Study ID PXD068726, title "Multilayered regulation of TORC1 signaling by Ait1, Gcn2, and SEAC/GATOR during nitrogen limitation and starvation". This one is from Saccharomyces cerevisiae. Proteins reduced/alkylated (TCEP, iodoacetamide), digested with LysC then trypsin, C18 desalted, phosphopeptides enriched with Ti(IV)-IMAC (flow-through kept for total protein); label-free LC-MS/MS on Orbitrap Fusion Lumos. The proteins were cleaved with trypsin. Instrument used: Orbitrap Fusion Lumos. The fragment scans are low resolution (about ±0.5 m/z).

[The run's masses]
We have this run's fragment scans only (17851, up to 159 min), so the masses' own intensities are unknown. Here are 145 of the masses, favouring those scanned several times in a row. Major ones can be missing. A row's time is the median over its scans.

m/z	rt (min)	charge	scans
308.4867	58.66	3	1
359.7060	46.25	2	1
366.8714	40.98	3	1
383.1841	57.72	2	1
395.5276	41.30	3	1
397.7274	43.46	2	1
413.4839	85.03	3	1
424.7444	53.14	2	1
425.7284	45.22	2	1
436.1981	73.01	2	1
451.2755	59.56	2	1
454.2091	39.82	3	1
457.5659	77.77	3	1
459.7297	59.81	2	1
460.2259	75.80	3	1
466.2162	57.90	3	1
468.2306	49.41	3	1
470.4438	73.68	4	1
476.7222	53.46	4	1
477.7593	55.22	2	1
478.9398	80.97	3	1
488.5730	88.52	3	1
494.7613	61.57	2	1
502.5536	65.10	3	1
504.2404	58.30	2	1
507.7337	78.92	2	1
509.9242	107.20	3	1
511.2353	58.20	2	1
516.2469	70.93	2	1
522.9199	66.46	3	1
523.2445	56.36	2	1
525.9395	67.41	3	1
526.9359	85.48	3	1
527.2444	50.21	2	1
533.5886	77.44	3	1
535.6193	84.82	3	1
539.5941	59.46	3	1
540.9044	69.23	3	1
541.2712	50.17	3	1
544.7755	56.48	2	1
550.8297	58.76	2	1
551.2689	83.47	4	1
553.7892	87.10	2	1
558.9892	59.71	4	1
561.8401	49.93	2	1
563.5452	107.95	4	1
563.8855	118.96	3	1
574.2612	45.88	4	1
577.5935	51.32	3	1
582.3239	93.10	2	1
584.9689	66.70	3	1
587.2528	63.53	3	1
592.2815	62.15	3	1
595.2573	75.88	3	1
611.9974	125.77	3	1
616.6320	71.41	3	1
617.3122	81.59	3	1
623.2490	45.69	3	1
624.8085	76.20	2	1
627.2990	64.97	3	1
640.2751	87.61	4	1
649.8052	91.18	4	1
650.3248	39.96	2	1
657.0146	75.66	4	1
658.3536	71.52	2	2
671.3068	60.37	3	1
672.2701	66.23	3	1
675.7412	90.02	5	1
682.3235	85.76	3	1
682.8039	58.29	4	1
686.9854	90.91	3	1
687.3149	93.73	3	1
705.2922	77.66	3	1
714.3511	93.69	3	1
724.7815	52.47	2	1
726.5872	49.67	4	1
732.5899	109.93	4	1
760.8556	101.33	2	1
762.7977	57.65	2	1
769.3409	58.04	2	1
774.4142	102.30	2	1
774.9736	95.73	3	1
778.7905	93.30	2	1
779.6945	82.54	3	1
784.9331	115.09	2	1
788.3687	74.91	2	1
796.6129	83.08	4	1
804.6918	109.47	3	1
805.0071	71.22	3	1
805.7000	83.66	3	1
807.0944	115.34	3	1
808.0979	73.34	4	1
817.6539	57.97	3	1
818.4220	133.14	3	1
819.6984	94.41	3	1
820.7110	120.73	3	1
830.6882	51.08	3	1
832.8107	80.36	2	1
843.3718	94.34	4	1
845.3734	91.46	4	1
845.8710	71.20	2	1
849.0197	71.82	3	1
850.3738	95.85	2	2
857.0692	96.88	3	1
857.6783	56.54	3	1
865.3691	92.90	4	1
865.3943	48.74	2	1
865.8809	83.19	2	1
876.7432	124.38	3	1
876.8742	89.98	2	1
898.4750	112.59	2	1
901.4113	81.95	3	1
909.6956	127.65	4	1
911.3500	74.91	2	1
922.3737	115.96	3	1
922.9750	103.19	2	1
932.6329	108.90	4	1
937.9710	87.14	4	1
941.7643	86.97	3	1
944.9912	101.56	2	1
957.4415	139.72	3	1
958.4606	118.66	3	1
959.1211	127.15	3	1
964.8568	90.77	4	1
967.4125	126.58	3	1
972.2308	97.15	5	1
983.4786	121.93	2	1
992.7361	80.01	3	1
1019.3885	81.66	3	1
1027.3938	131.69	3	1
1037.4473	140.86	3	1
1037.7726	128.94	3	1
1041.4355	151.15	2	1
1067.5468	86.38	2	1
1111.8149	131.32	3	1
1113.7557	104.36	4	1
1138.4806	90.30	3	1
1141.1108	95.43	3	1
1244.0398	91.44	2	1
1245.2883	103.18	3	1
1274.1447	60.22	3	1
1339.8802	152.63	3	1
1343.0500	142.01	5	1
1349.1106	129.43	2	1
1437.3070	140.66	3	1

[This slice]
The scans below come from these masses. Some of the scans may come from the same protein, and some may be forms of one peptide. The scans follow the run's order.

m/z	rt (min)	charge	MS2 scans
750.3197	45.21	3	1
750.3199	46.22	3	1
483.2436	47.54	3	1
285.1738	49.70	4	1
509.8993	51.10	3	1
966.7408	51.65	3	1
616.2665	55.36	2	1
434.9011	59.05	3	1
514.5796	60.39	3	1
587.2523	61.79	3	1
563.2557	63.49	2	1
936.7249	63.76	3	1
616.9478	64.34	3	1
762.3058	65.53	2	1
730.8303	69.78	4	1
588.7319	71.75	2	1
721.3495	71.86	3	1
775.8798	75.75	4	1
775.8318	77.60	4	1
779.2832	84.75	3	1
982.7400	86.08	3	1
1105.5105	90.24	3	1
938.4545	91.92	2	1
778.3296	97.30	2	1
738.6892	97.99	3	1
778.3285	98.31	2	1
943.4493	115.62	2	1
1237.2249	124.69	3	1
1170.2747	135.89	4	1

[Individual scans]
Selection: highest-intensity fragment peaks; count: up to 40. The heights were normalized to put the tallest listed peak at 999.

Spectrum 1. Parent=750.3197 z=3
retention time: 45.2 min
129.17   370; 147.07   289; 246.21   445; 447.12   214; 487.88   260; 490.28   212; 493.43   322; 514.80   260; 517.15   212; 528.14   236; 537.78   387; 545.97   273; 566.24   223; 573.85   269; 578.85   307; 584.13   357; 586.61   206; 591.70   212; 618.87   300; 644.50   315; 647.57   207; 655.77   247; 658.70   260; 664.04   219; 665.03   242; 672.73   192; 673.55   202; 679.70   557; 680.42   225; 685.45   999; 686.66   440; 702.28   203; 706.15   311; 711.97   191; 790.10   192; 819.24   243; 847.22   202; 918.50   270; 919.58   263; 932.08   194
Peptide call: unassigned

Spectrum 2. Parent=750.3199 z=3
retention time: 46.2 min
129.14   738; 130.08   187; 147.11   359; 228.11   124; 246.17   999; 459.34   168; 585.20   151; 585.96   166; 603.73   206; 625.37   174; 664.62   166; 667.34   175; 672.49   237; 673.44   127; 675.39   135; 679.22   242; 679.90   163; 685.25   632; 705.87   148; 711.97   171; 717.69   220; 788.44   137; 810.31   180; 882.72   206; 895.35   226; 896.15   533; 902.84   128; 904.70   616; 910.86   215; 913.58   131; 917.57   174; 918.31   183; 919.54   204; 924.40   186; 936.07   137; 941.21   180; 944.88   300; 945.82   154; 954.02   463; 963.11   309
Peptide call: KSS(+79.97)ISNTS(+79.97)DHDGANRASDVK
Estimated confidence: 15%
Other contenders: KS(+79.97)SISNTS(+79.97)DHDGANRASDVK, probability 15%; KS(+79.97)S(+79.97)ISNTSDHDGANRASDVK, probability 10%; KS(+79.97)SIS(+79.97)NTSDHDGANRASDVK, probability 10%
Identified fragments for the first candidate: y1-H2O at 129.14, y1 at 147.11, y2-H2O at 228.11, y2 at 246.17, y9^2 at 459.34, y11^2 or y16^3 at 585.20, y6 at 675.39, b6-H2O at 679.22, b17-H3PO4^2 at 896.15, y9 at 917.57, b17-H2O^2 at 936.07, b17^2 at 944.88

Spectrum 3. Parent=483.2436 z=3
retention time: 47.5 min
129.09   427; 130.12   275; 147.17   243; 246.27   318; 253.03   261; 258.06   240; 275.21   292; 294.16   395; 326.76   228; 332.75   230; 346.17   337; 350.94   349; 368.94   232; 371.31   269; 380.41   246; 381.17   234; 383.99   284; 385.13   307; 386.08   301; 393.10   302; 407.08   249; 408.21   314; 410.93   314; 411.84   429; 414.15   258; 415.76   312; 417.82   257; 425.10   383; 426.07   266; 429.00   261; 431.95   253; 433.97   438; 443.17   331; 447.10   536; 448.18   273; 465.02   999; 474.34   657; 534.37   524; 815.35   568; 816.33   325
Peptide call: TRDTPEDVSTAGAK
Estimated confidence: 99%
Other contenders: none close
Identified fragments: y1-H2O at 129.09, y1 at 147.17, b2 or y3-NH3 at 258.06, y3 at 275.21, y4 at 346.17, b6^2 at 350.94, b7^2 at 408.21, y5 at 447.10, b4 at 474.34, y6 at 534.37, b7 at 815.35, b7 13C at 816.33

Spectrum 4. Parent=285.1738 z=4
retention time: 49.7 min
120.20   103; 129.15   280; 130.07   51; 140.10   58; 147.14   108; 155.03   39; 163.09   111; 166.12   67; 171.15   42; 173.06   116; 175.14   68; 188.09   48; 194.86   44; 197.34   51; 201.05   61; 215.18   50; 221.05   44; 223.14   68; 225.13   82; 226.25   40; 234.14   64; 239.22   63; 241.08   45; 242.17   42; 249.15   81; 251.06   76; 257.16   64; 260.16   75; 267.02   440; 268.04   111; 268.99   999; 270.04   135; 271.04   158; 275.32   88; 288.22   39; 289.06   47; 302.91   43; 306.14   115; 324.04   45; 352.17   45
Peptide call: IHEGLAEIKK
Estimated confidence: 80%
Other contenders: none close
Identified fragments: y1-H2O at 129.15, y1 at 147.14, b5-H2O^2 at 267.02, y2 at 275.32

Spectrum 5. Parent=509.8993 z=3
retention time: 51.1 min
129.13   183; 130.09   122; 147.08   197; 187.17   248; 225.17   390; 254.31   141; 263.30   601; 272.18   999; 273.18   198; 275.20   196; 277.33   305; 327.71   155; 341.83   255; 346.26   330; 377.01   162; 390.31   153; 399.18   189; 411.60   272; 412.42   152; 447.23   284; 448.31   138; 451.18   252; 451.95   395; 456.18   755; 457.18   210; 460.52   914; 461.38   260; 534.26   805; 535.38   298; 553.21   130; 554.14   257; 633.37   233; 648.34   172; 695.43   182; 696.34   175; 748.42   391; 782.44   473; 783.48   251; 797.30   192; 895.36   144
Relative to scan 3, this peptide measures about 79.97 Da heavier. Shared peaks include that scan's y1, y3, y4, y5 and y6. Shifted by that mass: that scan's b4 to 554.14, b7 to 895.36.
Peptide call: T(+79.97)RDTPEDVSTAGAK
Estimated confidence: 65%
Other contenders: TRDT(+79.97)PEDVSTAGAK, probability 30%
Identified fragments for the first candidate: y1-H2O at 129.13, y1 at 147.08, y3 at 275.20, b5-H3PO4^2 at 277.33, b6-H3PO4^2 at 341.83, y4 at 346.26, b7-H3PO4^2 at 399.18, y5 at 447.23, b4-H3PO4 at 456.18, b4-H3PO4 13C at 457.18, y6 at 534.26, y6 13C at 535.38, b5-H3PO4 at 553.21, b4 at 554.14, y7 at 633.37, y8 at 748.42, b7-H3PO4 at 797.30, b7 at 895.36

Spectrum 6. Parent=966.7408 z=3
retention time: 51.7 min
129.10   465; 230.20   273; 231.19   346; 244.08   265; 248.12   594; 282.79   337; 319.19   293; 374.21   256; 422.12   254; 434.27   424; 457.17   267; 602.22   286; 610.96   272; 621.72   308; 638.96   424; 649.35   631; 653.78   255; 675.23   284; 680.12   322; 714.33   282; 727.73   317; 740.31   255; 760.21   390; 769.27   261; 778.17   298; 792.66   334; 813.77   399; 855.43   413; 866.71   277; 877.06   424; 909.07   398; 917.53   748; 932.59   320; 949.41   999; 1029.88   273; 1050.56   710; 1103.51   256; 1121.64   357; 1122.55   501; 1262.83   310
Peptide call: GSQTTTNDS(+79.97)KEESTTEATGNESQDATK with an M+1 precursor
Estimated confidence: 25%
Other contenders: GSQTTTNDSKEES(+79.97)TTEATGNESQDATK with an M+1 precursor, probability 15%; GSQTT(+79.97)TNDSKEESTTEATGNESQDATK with an M+1 precursor, probability 15%; GSQTTT(+79.97)NDSKEESTTEATGNESQDATK with an M+1 precursor, probability 10%
Identified fragments for the first candidate: y1-H2O at 129.10, y2-H2O at 230.20, y2-NH3 at 231.19, y2 at 248.12, y3 at 319.19, b4 at 374.21, y4 at 434.27, b5-H2O at 457.17, y6 at 649.35, b12^2 at 680.12, b13-H2O^2 at 714.33, y9 at 949.41, y10 at 1050.56, y11-H2O at 1103.51, y11 at 1121.64, y23^2 at 1262.83

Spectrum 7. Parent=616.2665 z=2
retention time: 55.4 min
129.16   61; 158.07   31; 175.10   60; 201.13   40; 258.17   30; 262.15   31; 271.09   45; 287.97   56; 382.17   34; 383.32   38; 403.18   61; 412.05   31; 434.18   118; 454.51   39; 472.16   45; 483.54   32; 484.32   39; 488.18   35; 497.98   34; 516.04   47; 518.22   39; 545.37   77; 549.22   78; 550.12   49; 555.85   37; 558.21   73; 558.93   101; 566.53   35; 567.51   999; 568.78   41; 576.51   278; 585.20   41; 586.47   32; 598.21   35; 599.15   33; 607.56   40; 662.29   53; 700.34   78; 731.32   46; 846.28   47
Peptide call: MRDS(+79.97)LDTTGR
Estimated confidence: 99%
Other contenders: none close
Identified fragments: y1-NH3 at 158.07, y1 at 175.10, b2-NH3 at 271.09, b3 at 403.18, y4 at 434.18, b4-H3PO4 at 472.16, y5 at 549.22, prec-H3PO4^2 at 567.51, b5-H3PO4 at 585.20, y6 at 662.29, b6-H3PO4 at 700.34, y7-H3PO4 at 731.32, y8-H3PO4 at 846.28

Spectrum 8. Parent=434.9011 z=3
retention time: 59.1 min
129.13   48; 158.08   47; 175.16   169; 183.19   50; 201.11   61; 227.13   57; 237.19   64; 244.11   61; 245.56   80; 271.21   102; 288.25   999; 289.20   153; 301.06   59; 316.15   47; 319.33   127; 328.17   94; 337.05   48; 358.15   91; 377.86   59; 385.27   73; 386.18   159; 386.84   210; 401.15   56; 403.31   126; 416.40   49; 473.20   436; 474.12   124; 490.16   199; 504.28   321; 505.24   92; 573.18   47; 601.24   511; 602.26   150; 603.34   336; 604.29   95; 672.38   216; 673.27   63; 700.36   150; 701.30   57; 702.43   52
Peptide call: SRNDQVVTDLR
Estimated confidence: 99%
Other contenders: none close
Identified fragments: y1-NH3 at 158.08, y1 at 175.16, b2-NH3 at 227.13, b4^2 at 237.19, b2 at 244.11, y2-NH3 at 271.21, y2 at 288.25, b5^2 at 301.06, b3 at 358.15, y3-H2O at 385.27, y3-NH3 at 386.18, y3 at 403.31, b4 at 473.20, b4 13C at 474.12, y4 at 504.28, y4 13C at 505.24, b5 at 601.24, b5 13C at 602.26, y5 at 603.34, y5 13C at 604.29, b6 at 700.36, b6 13C at 701.30

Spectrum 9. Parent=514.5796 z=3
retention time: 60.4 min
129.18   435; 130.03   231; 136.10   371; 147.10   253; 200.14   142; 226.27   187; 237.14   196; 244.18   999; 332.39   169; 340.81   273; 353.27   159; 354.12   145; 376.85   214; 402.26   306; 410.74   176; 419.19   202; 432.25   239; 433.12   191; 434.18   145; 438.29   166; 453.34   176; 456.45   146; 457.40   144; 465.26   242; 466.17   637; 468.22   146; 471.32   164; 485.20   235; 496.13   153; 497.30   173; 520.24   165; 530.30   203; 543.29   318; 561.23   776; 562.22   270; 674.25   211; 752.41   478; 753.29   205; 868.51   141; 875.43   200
Peptide call: KIEGGS(+79.97)TDIESTPK
Estimated confidence: 70%
Other contenders: KIEGGST(+79.97)DIESTPK, probability 30%
Identified fragments for the first candidate: y1-H2O at 129.18, y1 at 147.10, y2 at 244.18, b3-H2O at 353.27, y4 at 432.25, b5-NH3 at 468.22, b5 at 485.20, y9-H2O^2 at 520.24, y5-H2O at 543.29, y5 at 561.23, y5 13C at 562.22, y6 at 674.25

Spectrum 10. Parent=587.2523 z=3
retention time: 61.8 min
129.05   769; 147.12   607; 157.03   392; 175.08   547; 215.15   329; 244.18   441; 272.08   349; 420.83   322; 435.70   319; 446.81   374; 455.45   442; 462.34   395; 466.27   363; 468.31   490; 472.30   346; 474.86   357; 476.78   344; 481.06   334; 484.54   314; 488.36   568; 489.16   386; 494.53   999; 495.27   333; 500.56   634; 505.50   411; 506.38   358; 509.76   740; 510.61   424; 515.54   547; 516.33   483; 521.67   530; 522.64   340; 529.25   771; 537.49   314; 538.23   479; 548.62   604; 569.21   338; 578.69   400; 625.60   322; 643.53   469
Peptide call: SSDSSS(+79.97)EDEVKVEGPK
Estimated confidence: 65%
Other contenders: SSDSS(+79.97)SEDEVKVEGPK, probability 15%; SSDS(+79.97)SSEDEVKVEGPK, probability 5%
Identified fragments for the first candidate: y1 or a2 at 147.12, b2 at 175.08, y2 at 244.18, y5 at 529.25

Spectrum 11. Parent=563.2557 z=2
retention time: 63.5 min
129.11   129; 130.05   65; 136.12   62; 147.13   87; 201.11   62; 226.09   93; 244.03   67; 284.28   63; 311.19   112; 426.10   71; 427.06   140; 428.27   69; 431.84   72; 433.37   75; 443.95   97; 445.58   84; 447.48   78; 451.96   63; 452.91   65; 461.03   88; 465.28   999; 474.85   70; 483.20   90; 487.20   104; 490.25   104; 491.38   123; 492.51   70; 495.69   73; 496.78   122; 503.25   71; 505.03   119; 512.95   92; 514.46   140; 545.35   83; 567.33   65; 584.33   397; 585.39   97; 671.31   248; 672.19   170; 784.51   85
Peptide call: S(+79.97)SSLSPPQSR
Estimated confidence: 35%
Other contenders: SSS(+79.97)LSPPQSR, probability 35%; SS(+79.97)SLSPPQSR, probability 20%
Identified fragments for the first candidate: b3-H3PO4 at 244.03, a4 at 427.06, y4 at 487.20, prec-H3PO4^2 at 514.46, y5-NH3 at 567.33, y5 at 584.33, y5 13C at 585.39, y6 at 671.31, y7 at 784.51

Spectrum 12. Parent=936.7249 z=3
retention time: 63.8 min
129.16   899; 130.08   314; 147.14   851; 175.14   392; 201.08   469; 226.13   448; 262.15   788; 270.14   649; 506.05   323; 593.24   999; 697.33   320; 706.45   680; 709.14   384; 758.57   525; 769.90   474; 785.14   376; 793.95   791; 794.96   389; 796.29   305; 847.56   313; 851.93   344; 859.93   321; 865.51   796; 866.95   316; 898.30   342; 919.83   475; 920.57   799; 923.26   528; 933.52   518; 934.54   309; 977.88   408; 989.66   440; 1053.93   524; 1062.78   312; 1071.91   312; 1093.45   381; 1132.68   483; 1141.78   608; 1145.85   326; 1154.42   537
Peptide call: SSIS(+79.97)NTSDHDGANRAS(+79.97)DVKISEDDK
Estimated confidence: 40%
Other contenders: SSISNTS(+79.97)DHDGANRAS(+79.97)DVKISEDDK, probability 20%; SSISNT(+79.97)SDHDGANRAS(+79.97)DVKISEDDK, probability 15%; SS(+79.97)ISNTSDHDGANRAS(+79.97)DVKISEDDK, probability 5%
Identified fragments for the first candidate: y1-H2O at 129.16, y1 at 147.14, b2 at 175.14, y2 at 262.15, b3-H2O at 270.14, y5 at 593.24, y6 at 706.45, y8 at 933.52, y8 13C at 934.54

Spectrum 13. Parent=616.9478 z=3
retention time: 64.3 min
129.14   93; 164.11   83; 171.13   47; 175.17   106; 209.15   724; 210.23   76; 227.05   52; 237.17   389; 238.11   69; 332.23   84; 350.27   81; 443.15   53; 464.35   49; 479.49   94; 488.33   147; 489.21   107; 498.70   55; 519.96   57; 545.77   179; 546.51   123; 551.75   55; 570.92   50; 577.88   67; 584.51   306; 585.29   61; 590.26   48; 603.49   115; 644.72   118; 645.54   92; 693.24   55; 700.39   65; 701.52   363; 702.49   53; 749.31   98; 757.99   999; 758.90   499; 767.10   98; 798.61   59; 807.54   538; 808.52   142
Peptide call: HVIIT(+79.97)DDEEEEQRR
Estimated confidence: 99%
Other contenders: none close
Identified fragments: y1 at 175.17, a2 at 209.15, b2 at 237.17, b3-H2O at 332.23, b3 at 350.27, y7-H2O^2 at 479.49, y7^2 at 488.33, y8^2 at 545.77, prec-H3PO4^3 at 584.51, y9^2 at 603.49, y10-H3PO4^2 at 644.72, y5-NH3 at 700.39, y11-H3PO4^2 at 701.52, y12-H3PO4^2 at 757.99

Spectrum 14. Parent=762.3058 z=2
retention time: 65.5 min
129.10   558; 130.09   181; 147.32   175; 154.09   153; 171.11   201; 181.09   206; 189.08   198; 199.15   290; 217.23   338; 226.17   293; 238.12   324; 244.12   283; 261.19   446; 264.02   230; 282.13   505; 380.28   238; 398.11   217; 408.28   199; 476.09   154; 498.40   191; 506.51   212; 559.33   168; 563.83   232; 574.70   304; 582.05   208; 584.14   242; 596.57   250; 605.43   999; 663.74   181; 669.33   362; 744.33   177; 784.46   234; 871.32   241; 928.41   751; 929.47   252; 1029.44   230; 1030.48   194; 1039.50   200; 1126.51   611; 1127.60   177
Peptide call: DTT(+79.97)PTGSDSSSFNK
Estimated confidence: 95%
Other contenders: none close
Identified fragments: y1-H2O at 129.10, y1 at 147.32, a2 at 189.08, b2-H2O at 199.15, b2 at 217.23, y2-NH3 at 244.12, y2 at 261.19, b3 at 398.11, y3 at 408.28, y11^2 at 563.83, y12-H3PO4^2 at 605.43, y6 at 669.33, y7 at 784.46, y8 at 871.32, y9 at 928.41, y9 13C at 929.47, y10 at 1029.44, y11 at 1126.51, y11 13C at 1127.60

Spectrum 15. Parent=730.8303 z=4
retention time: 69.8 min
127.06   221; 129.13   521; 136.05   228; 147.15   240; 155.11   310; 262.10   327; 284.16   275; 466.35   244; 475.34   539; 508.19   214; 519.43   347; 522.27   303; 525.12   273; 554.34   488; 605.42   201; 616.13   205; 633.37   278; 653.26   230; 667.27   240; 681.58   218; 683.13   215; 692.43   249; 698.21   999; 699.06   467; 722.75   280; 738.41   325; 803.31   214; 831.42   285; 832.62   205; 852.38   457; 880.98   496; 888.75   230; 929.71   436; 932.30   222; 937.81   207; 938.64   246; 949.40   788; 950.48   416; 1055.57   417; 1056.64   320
Peptide call: GPEQLKS(+79.97)PEVQRAENNNPNSEMEDK
Estimated confidence: 99%
Other contenders: none close
Identified fragments: a2 at 127.06, y1-H2O at 129.13, y1 at 147.15, b2 at 155.11, y2 at 262.10, b3 at 284.16, b5-NH3 at 508.19, y4 at 522.27, y5-H2O at 633.37, b6 at 653.26, y6 at 738.41, b7-NH3 at 803.31, y7 at 852.38, y15^2 at 888.75, b16^2 at 929.71, y8-NH3 at 932.30, y16^2 or b17-H3PO4^2 at 937.81, y8 at 949.40, y8 13C at 950.48

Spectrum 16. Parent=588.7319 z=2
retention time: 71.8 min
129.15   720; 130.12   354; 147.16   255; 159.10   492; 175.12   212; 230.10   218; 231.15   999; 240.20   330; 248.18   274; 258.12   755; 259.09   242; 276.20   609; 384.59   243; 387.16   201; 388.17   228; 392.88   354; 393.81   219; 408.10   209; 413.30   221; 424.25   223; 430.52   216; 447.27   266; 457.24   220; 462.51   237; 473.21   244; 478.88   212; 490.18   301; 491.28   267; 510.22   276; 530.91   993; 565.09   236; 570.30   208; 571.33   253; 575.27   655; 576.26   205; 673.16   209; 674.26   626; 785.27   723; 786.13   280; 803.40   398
Peptide call: QFEVS(+79.97)DDEK
Estimated confidence: 99%
Other contenders: none close
Identified fragments: y1-H2O at 129.15, y1 at 147.16, a2 at 248.18, b2-H2O at 258.12, y2 or b2 at 276.20, b3-H2O at 387.16, b3-NH3 at 388.17, y5-H3PO4 at 575.27, y5-H3PO4 13C at 576.26, y5 at 673.16, y6-H3PO4 at 674.26, y7-H3PO4 or b7-H3PO4 at 803.40

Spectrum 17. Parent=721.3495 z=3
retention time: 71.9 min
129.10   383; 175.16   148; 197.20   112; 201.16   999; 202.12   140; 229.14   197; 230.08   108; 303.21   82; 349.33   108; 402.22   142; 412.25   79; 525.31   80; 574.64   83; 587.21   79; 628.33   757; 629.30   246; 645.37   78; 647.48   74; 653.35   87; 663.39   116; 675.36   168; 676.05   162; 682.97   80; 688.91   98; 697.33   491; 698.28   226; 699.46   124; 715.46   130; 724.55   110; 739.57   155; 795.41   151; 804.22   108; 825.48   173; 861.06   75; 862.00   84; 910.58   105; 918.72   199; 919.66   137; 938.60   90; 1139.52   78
Peptide call: DIDNEKGPEQLKS(+79.97)PEVQR
Estimated confidence: 99%
Other contenders: none close
Identified fragments: y1 at 175.16, a2 at 201.16, b2 at 229.14, y2 at 303.21, y6-H3PO4^2 or b6-H2O^2 at 349.33, y3 at 402.22, b5 at 587.21, y5 at 628.33, y5 13C at 629.30, y16^3 at 645.37, b17^3 at 663.39, y12-H3PO4^2 or b12-H2O^2 at 675.36, y17^3 at 682.97, prec-H3PO4^3 at 688.91, b6-H2O or y6-H3PO4 at 697.33, y12^2 at 724.55, y13-H3PO4^2 at 739.57, y6 at 795.41, y14-H3PO4^2 at 804.22, y7-H3PO4 at 825.48, y15-H3PO4^2 at 861.06, y16-H3PO4^2 at 918.72, y8-H3PO4 at 938.60

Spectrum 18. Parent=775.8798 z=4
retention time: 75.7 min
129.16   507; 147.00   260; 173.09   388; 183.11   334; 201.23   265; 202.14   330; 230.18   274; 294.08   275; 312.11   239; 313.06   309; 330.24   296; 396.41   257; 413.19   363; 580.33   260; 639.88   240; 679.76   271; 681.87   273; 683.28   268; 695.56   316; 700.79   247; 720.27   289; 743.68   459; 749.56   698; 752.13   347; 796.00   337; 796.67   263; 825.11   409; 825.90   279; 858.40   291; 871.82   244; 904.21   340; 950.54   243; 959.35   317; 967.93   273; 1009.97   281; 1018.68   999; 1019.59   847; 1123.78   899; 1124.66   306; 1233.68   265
Peptide call: NSQTVSGT(+79.97)PITQTESKKEENETISNVAK
Estimated confidence: 35%
Other contenders: NSQTVS(+79.97)GTPITQTESKKEENETISNVAK, probability 30%; NSQT(+79.97)VSGTPITQTESKKEENETISNVAK, probability 20%
Identified fragments for the first candidate: y1-H2O at 129.16, y1 at 147.00, y2-NH3 at 201.23, b2 at 202.14, b3-H2O at 312.11, b3 at 330.24, y4-H2O or b4-H2O at 413.19, y17-H2O^3 at 639.88, y18^3 at 679.76, y20^3 at 749.56, y16^2 at 904.21, y17^2 at 967.93, y18-NH3^2 or y18-H2O^2 at 1009.97, y18^2 at 1018.68, y20^2 at 1123.78, y11 at 1233.68

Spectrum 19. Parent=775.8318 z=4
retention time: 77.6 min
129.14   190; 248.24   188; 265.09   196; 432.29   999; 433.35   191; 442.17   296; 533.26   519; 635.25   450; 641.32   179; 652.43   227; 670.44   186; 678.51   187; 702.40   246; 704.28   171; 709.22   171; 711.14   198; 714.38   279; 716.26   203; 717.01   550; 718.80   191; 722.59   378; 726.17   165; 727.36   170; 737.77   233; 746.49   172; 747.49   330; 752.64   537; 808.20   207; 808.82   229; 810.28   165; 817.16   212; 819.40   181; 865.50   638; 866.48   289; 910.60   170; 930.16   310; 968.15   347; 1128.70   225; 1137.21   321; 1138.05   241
Peptide call: RVADAQIQRETYDS(+79.97)NES(+79.97)DDDVTPSTK
Estimated confidence: 70%
Other contenders: RVADAQIQRET(+79.97)YDSNES(+79.97)DDDVTPSTK, probability 10%
Identified fragments for the first candidate: a1 or y1-H2O at 129.14, y2 at 248.24, y4 at 432.29, y4 13C at 433.35, b4 at 442.17, y5 at 533.26, b11^2 at 635.25, b6 at 641.32, b12^2 at 716.26, y7 at 747.49, b14-H3PO4^2 at 808.82, b15-H3PO4^2 or b8-NH3 at 865.50, b16-H3PO4^2 at 930.16, b19-H3PO4^2 at 1128.70

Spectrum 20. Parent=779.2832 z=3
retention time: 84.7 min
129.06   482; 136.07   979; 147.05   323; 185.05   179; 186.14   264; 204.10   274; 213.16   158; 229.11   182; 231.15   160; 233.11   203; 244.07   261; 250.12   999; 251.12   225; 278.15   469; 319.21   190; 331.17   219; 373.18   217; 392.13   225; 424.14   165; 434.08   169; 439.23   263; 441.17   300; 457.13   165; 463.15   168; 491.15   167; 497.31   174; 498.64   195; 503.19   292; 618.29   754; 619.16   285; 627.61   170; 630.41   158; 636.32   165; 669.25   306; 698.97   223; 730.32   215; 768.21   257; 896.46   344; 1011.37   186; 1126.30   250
Peptide call: NYYNNVETNDDDYDS(+79.97)DDGK
Estimated confidence: 90%
Other contenders: NYYNNVET(+79.97)NDDDYDSDDGK, probability 5%
Identified fragments for the first candidate: y1-H2O at 129.06, Y immonium at 136.07, y1 at 147.05, y2-H2O at 186.14, y2 at 204.10, a2 at 250.12, b2 at 278.15, y3 at 319.21, b3-NH3 at 424.14, y4 at 434.08, b3 at 441.17, y5-H3PO4 at 503.19, y6-H3PO4 at 618.29, y6-H3PO4 13C at 619.16, b5 at 669.25, b6 at 768.21, y9-H3PO4 at 1011.37, y10-H3PO4 at 1126.30

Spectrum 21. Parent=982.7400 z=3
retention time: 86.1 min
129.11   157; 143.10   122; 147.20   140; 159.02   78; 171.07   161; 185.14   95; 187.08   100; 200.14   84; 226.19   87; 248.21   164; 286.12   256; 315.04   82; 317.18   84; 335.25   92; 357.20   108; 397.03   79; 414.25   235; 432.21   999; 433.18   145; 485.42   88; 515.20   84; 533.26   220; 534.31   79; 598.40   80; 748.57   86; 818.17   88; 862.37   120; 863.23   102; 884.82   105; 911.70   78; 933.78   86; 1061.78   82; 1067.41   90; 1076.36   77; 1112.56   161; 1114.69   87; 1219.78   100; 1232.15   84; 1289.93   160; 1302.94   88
Peptide call: VADAQIQRETYDS(+79.97)NES(+79.97)DDDVTPSTK with an M+2 precursor
Estimated confidence: 50%
Other contenders: VADAQIQRETY(+79.97)DSNES(+79.97)DDDVTPSTK with an M+2 precursor, probability 15%; VADAQIQRETY(+79.97)DS(+79.97)NESDDDVTPSTK with an M+2 precursor, probability 15%; VADAQIQRET(+79.97)YDSNES(+79.97)DDDVTPSTK with an M+2 precursor, probability 5%
Identified fragments for the first candidate: y1-H2O at 129.11, a2 at 143.10, y1 at 147.20, y3-H2O^2 at 159.02, b2 at 171.07, y2 at 248.21, b3 at 286.12, y3-H2O at 317.18, y3 at 335.25, b4 at 357.20, y4-H2O at 414.25, y4 at 432.21, y4 13C at 433.18, y5-H2O at 515.20, y5 at 533.26, y5 13C at 534.31, b6 at 598.40, y8 at 862.37, b10 at 1112.56

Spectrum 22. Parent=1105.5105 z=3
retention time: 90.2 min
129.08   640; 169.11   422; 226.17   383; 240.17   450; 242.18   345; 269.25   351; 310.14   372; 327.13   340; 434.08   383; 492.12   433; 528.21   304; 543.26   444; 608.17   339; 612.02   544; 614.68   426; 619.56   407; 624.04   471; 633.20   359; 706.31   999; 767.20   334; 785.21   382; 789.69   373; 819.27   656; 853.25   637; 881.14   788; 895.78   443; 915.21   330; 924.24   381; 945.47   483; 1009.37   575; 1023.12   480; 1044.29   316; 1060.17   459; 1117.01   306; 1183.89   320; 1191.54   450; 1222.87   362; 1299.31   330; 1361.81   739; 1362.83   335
Peptide call: EAS(+79.97)QEDDNNNVEKPSSKPAFNLISNAGTEK with an M+1 precursor
Estimated confidence: 65%
Other contenders: EASQEDDNNNVEKPSS(+79.97)KPAFNLISNAGTEK with an M+1 precursor, probability 10%; EASQEDDNNNVEKPS(+79.97)SKPAFNLISNAGTEK with an M+1 precursor, probability 10%
Identified fragments for the first candidate: y1-H2O at 129.08, y6^2 at 310.14, y4 at 434.08, y7 at 706.31, y8 at 819.27, y17^2 at 881.14, y18^2 at 945.47, y19^2 at 1009.37, b21^2 at 1191.54, b24-H3PO4^2 at 1299.31, y13 at 1361.81, y13 13C at 1362.83

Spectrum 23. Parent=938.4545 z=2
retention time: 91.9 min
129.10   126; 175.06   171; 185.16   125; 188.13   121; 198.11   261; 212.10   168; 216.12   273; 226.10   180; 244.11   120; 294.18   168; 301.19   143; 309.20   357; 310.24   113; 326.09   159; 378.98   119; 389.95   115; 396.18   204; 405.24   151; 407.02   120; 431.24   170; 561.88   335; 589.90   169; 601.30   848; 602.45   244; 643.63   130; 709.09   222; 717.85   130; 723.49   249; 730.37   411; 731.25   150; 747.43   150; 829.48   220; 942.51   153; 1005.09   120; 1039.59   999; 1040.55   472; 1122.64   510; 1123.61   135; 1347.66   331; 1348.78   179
Peptide call: NTQSPQT(+79.97)PLVEPVTER
Estimated confidence: 98%
Other contenders: none close
Identified fragments: y1 at 175.06, a2 at 188.13, b2-H2O at 198.11, b2 at 216.12, b3-H2O at 326.09, y3 at 405.24, b4 at 431.24, y10-H3PO4^2 at 561.88, y5 at 601.30, y5 13C at 602.45, y12^2 at 723.49, y6 at 730.37, y6 13C at 731.25, y7 at 829.48, y8 at 942.51, y9 at 1039.59, y9 13C at 1040.55, y10-H3PO4 at 1122.64, y10-H3PO4 13C at 1123.61, y12-H3PO4 at 1347.66

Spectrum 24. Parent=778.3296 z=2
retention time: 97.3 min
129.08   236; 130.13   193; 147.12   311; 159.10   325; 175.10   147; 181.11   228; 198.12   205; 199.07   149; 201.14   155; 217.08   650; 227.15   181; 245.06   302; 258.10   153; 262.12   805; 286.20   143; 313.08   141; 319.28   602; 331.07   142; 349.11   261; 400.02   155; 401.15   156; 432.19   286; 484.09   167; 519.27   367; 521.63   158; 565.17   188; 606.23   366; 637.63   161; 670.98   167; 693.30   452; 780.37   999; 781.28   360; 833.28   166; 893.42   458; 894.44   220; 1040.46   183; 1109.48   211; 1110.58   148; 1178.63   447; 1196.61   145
Peptide call: M(+15.99)NSS(+79.97)FLSSSSIGDK
Estimated confidence: 90%
Other contenders: M(+15.99)NS(+79.97)SFLSSSSIGDK, probability 10%
Identified fragments for the first candidate: y1-H2O at 129.08, y1 at 147.12, b2-NH3 at 245.06, y2 or b2 at 262.12, y3 at 319.28, b3-H2O at 331.07, b3 at 349.11, y4 at 432.19, y5 at 519.27, b5-H3PO4 at 565.17, y6 at 606.23, y7 at 693.30, y8 at 780.37, y8 13C at 781.28, y9 at 893.42, y9 13C at 894.44, y10 at 1040.46, y11-H3PO4 at 1109.48, y11-H3PO4 13C at 1110.58, y12-H3PO4 at 1196.61

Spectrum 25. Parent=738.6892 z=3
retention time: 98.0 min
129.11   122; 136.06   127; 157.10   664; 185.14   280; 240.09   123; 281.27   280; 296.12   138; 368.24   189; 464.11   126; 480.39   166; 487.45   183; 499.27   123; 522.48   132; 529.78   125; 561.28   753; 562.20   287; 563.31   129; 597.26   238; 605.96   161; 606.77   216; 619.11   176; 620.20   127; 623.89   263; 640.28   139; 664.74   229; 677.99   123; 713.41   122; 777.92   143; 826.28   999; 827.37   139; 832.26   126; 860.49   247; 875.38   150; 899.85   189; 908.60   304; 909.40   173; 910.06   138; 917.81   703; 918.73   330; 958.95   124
Peptide call: AINS(+79.97)PIIRPSS(+79.97)SNGVPTTSR
Estimated confidence: 40%
Other contenders: AINS(+79.97)PIIRPSSS(+79.97)NGVPTTSR, probability 25%; AINS(+79.97)PIIRPS(+79.97)SSNGVPTTSR, probability 20%
Identified fragments for the first candidate: a2 or y1-H2O at 157.10, b2 at 185.14, b3-H2O or y5^2 at 281.27, b4-H3PO4 at 368.24, y4 at 464.11, y5 at 561.28, y5 13C at 562.20, y13^2 at 713.41, b14^2 at 777.92, y15^2 or y16-H3PO4^2 at 826.28

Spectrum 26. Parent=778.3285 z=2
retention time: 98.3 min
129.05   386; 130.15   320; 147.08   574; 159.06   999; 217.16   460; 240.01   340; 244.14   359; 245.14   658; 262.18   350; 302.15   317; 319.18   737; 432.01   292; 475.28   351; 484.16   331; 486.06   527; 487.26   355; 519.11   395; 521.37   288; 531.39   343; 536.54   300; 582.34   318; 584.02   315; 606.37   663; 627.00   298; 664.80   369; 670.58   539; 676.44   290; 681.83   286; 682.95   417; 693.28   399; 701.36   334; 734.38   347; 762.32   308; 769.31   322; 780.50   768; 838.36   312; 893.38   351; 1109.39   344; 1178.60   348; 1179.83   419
Same precursor as scan 24. A modification may sit on another residue here, which would move the fragments between the two sites. Recurring here: that scan's y1, y3, y4, y5, y6, y7, y8 and y9.
Peptide call: M(+15.99)NS(+79.97)SFLSSSSIGDK
Estimated confidence: 65%
Other contenders: M(+15.99)NSS(+79.97)FLSSSSIGDK, probability 35%
Identified fragments for the first candidate: y1-H2O at 129.05, y1 at 147.08, b2-H2O or y2-H2O at 244.14, b2-NH3 or y2-NH3 at 245.14, y2 or b2 at 262.18, y3 at 319.18, y4 at 432.01, y5 at 519.11, y6 at 606.37, y7-NH3 at 676.44, y7 at 693.28, prec-H2O^2 at 769.31, y8 at 780.50, y9 at 893.38

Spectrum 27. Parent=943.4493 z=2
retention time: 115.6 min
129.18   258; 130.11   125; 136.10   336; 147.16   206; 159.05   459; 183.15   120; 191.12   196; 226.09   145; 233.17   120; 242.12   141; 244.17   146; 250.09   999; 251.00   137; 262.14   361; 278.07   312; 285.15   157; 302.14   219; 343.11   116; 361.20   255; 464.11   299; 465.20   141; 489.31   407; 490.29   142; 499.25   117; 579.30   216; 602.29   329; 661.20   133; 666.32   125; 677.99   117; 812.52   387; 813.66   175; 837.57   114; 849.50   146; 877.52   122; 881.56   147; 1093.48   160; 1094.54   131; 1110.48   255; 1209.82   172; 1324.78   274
Peptide call: NYWDVNDS(+79.97)PIIKVDK
Estimated confidence: 99%
Other contenders: none close
Identified fragments: y1-H2O at 129.18, Y immonium at 136.10, y1 at 147.16, W immonium at 159.05, y2-H2O at 244.17, a2 at 250.09, y2 at 262.14, b2 at 278.07, y3-H2O at 343.11, y3 at 361.20, b3 at 464.11, y4 at 489.31, b4 at 579.30, y5 at 602.29, b5-NH3 at 661.20, y7 at 812.52, y7 13C at 813.66, y14-H3PO4^2 at 837.57, y14-H2O^2 at 877.52, y8-H3PO4 at 881.56, y9 at 1094.54, y10-H3PO4 at 1110.48, y11-H3PO4 at 1209.82, y12-H3PO4 at 1324.78

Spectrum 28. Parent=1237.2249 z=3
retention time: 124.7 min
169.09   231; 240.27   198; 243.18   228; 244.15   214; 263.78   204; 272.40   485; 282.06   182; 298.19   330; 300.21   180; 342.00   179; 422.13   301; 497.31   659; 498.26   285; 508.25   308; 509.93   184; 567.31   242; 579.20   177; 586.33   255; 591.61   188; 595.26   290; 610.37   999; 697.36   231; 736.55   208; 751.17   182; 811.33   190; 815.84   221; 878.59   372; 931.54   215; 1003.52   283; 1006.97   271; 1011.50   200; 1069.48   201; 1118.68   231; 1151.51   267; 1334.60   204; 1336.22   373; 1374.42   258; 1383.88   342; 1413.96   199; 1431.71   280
Peptide call: LEGSENSEPPALESSPVTGDNS(+79.97)PSEDFMDIPKPR with an M+1 precursor
Estimated confidence: 55%
Other contenders: LEGSENSEPPALESS(+79.97)PVTGDNSPSEDFMDIPKPR with an M+1 precursor, probability 20%; LEGSENSEPPALES(+79.97)SPVTGDNSPSEDFMDIPKPR with an M+1 precursor, probability 5%; LEGSENSEPPALESSPVT(+79.97)GDNSPSEDFMDIPKPR with an M+1 precursor, probability 5%
Identified fragments for the first candidate: b2 at 243.18, y2 or a3 at 272.40, b3 at 300.21, y4 at 497.31, y5 at 610.37, y13-H3PO4^2 or y20-H2O^3 at 751.17, y8 at 1003.52, y9 at 1118.68, y11 or y25-H3PO4^2 at 1334.60, y25^2 at 1383.88, y12 at 1431.71

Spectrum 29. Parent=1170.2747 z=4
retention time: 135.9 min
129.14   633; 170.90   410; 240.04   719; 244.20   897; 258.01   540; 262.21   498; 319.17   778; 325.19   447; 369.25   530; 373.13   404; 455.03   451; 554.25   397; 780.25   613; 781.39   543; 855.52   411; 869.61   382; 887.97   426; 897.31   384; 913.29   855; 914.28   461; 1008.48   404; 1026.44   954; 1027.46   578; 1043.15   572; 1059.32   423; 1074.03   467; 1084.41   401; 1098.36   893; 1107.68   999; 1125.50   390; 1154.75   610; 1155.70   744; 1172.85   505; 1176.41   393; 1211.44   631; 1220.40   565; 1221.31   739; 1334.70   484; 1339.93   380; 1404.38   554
Peptide call: TPNIDNEELVNEEQEEQELLEEENNRMNSS(+79.97)FLSSSSIGDK with an M+1 precursor
Estimated confidence: 15%
Other contenders: TPNIDNEELVNEEQEEQELLEEENNRMNS(+79.97)SFLSSSSIGDK with an M+1 precursor, probability 10%; TPNIDNEELVNEEQEEQELLEEENNRMNSSFLSSS(+79.97)SIGDK with an M+1 precursor, probability 5%; TPNIDNEELVNEEQEEQELLEEENNRMNSSFLSS(+79.97)SSIGDK with an M+1 precursor, probability 5%
Identified fragments for the first candidate: y1-H2O at 129.14, y2 at 262.21, y3 at 319.17, y8 at 780.25, b8 at 913.29, b8 13C at 914.28, b9-H2O at 1008.48, b9 at 1026.44, b9 13C at 1027.46, b10 at 1125.50

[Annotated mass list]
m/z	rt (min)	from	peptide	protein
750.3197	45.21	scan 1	not assigned	-
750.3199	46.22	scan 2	KSS(+79.97)ISNTS(+79.97)DHDGANRASDVK (only a guess)	YMR295C, if the peptide is right
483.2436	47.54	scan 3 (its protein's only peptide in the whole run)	TRDTPEDVSTAGAK	YIL002W-A (rests on one peptide)
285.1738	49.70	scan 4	IHEGLAEIKK (uncertain)	ARG4, if the peptide is right
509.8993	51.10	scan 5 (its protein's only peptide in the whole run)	T(+79.97)RDTPEDVSTAGAK (site uncertain)	YIL002W-A (rests on one peptide)
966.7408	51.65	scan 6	GSQTTTNDS(+79.97)KEESTTEATGNESQDATK with an M+1 precursor (only a guess)	NUP2, if the peptide is right
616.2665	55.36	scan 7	MRDS(+79.97)LDTTGR	BEM2
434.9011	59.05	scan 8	SRNDQVVTDLR	ARG4
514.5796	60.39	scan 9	KIEGGS(+79.97)TDIESTPK (site uncertain)	ASF1
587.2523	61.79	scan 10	SSDSSS(+79.97)EDEVKVEGPK (site uncertain)	NUP2
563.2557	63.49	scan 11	S(+79.97)SSLSPPQSR (site uncertain)	BEM2
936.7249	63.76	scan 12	SSIS(+79.97)NTSDHDGANRAS(+79.97)DVKISEDDK (only a guess)	YMR295C, if the peptide is right
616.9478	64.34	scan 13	HVIIT(+79.97)DDEEEEQRR	PSH1
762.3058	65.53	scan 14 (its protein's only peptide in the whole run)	DTT(+79.97)PTGSDSSSFNK	AIR1 (rests on one peptide)
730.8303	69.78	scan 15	GPEQLKS(+79.97)PEVQRAENNNPNSEMEDK	SPA2
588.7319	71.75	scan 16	QFEVS(+79.97)DDEK	SNF2
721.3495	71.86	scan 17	DIDNEKGPEQLKS(+79.97)PEVQR	SPA2
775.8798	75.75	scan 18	NSQTVSGT(+79.97)PITQTESKKEENETISNVAK (site uncertain)	SNF2
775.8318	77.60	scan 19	RVADAQIQRETYDS(+79.97)NES(+79.97)DDDVTPSTK (uncertain)	NUP2, if the peptide is right
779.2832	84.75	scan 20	NYYNNVETNDDDYDS(+79.97)DDGK (site uncertain)	SAP190
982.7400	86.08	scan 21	VADAQIQRETYDS(+79.97)NES(+79.97)DDDVTPSTK with an M+2 precursor (site uncertain)	NUP2
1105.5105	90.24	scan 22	EAS(+79.97)QEDDNNNVEKPSSKPAFNLISNAGTEK with an M+1 precursor (site uncertain)	NUP2
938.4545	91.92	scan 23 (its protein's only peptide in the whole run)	NTQSPQT(+79.97)PLVEPVTER	SNU114 (rests on one peptide)
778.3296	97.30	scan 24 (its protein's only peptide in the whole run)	M(+15.99)NSS(+79.97)FLSSSSIGDK (site uncertain)	YBR287W (rests on one peptide)
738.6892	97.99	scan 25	AINS(+79.97)PIIRPSS(+79.97)SNGVPTTSR (site uncertain)	SPA2
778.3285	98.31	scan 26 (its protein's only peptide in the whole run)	M(+15.99)NS(+79.97)SFLSSSSIGDK (site uncertain)	YBR287W (rests on one peptide)
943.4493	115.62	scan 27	NYWDVNDS(+79.97)PIIKVDK	SPA2
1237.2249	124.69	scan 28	LEGSENSEPPALESSPVTGDNS(+79.97)PSEDFMDIPKPR with an M+1 precursor (site uncertain)	SNF2
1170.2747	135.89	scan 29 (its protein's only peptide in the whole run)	TPNIDNEELVNEEQEEQELLEEENNRMNSS(+79.97)FLSSSSIGDK with an M+1 precursor (only a guess)	YBR287W, if the peptide is right (rests on one peptide)

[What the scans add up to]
- Scans 7 and 11: 2 peptides of GTPase-activating protein BEM2/IPL2 (BEM2, P39960). These scans cover residues 166-175 and 1043-1052 of its 2167 residues.
- Scans 10, 21 and 22: 3 peptides of Nucleoporin NUP2 (NUP2, P32499). These scans cover residues 5-29, 160-175 and 397-426 of its 720 residues. Scans 6 and 19 may belong here too.
- Scans 15, 17, 25 and 27: 4 peptides of Protein SPA2 (SPA2, P23201). These scans cover residues 247-292 and 596-615 of its 1466 residues.
- Scans 16, 18 and 28: 3 peptides of Transcription regulatory protein SNF2 (SNF2, P22082). These scans cover residues 376-403, 1371-1379 and 1457-1490 of its 1703 residues.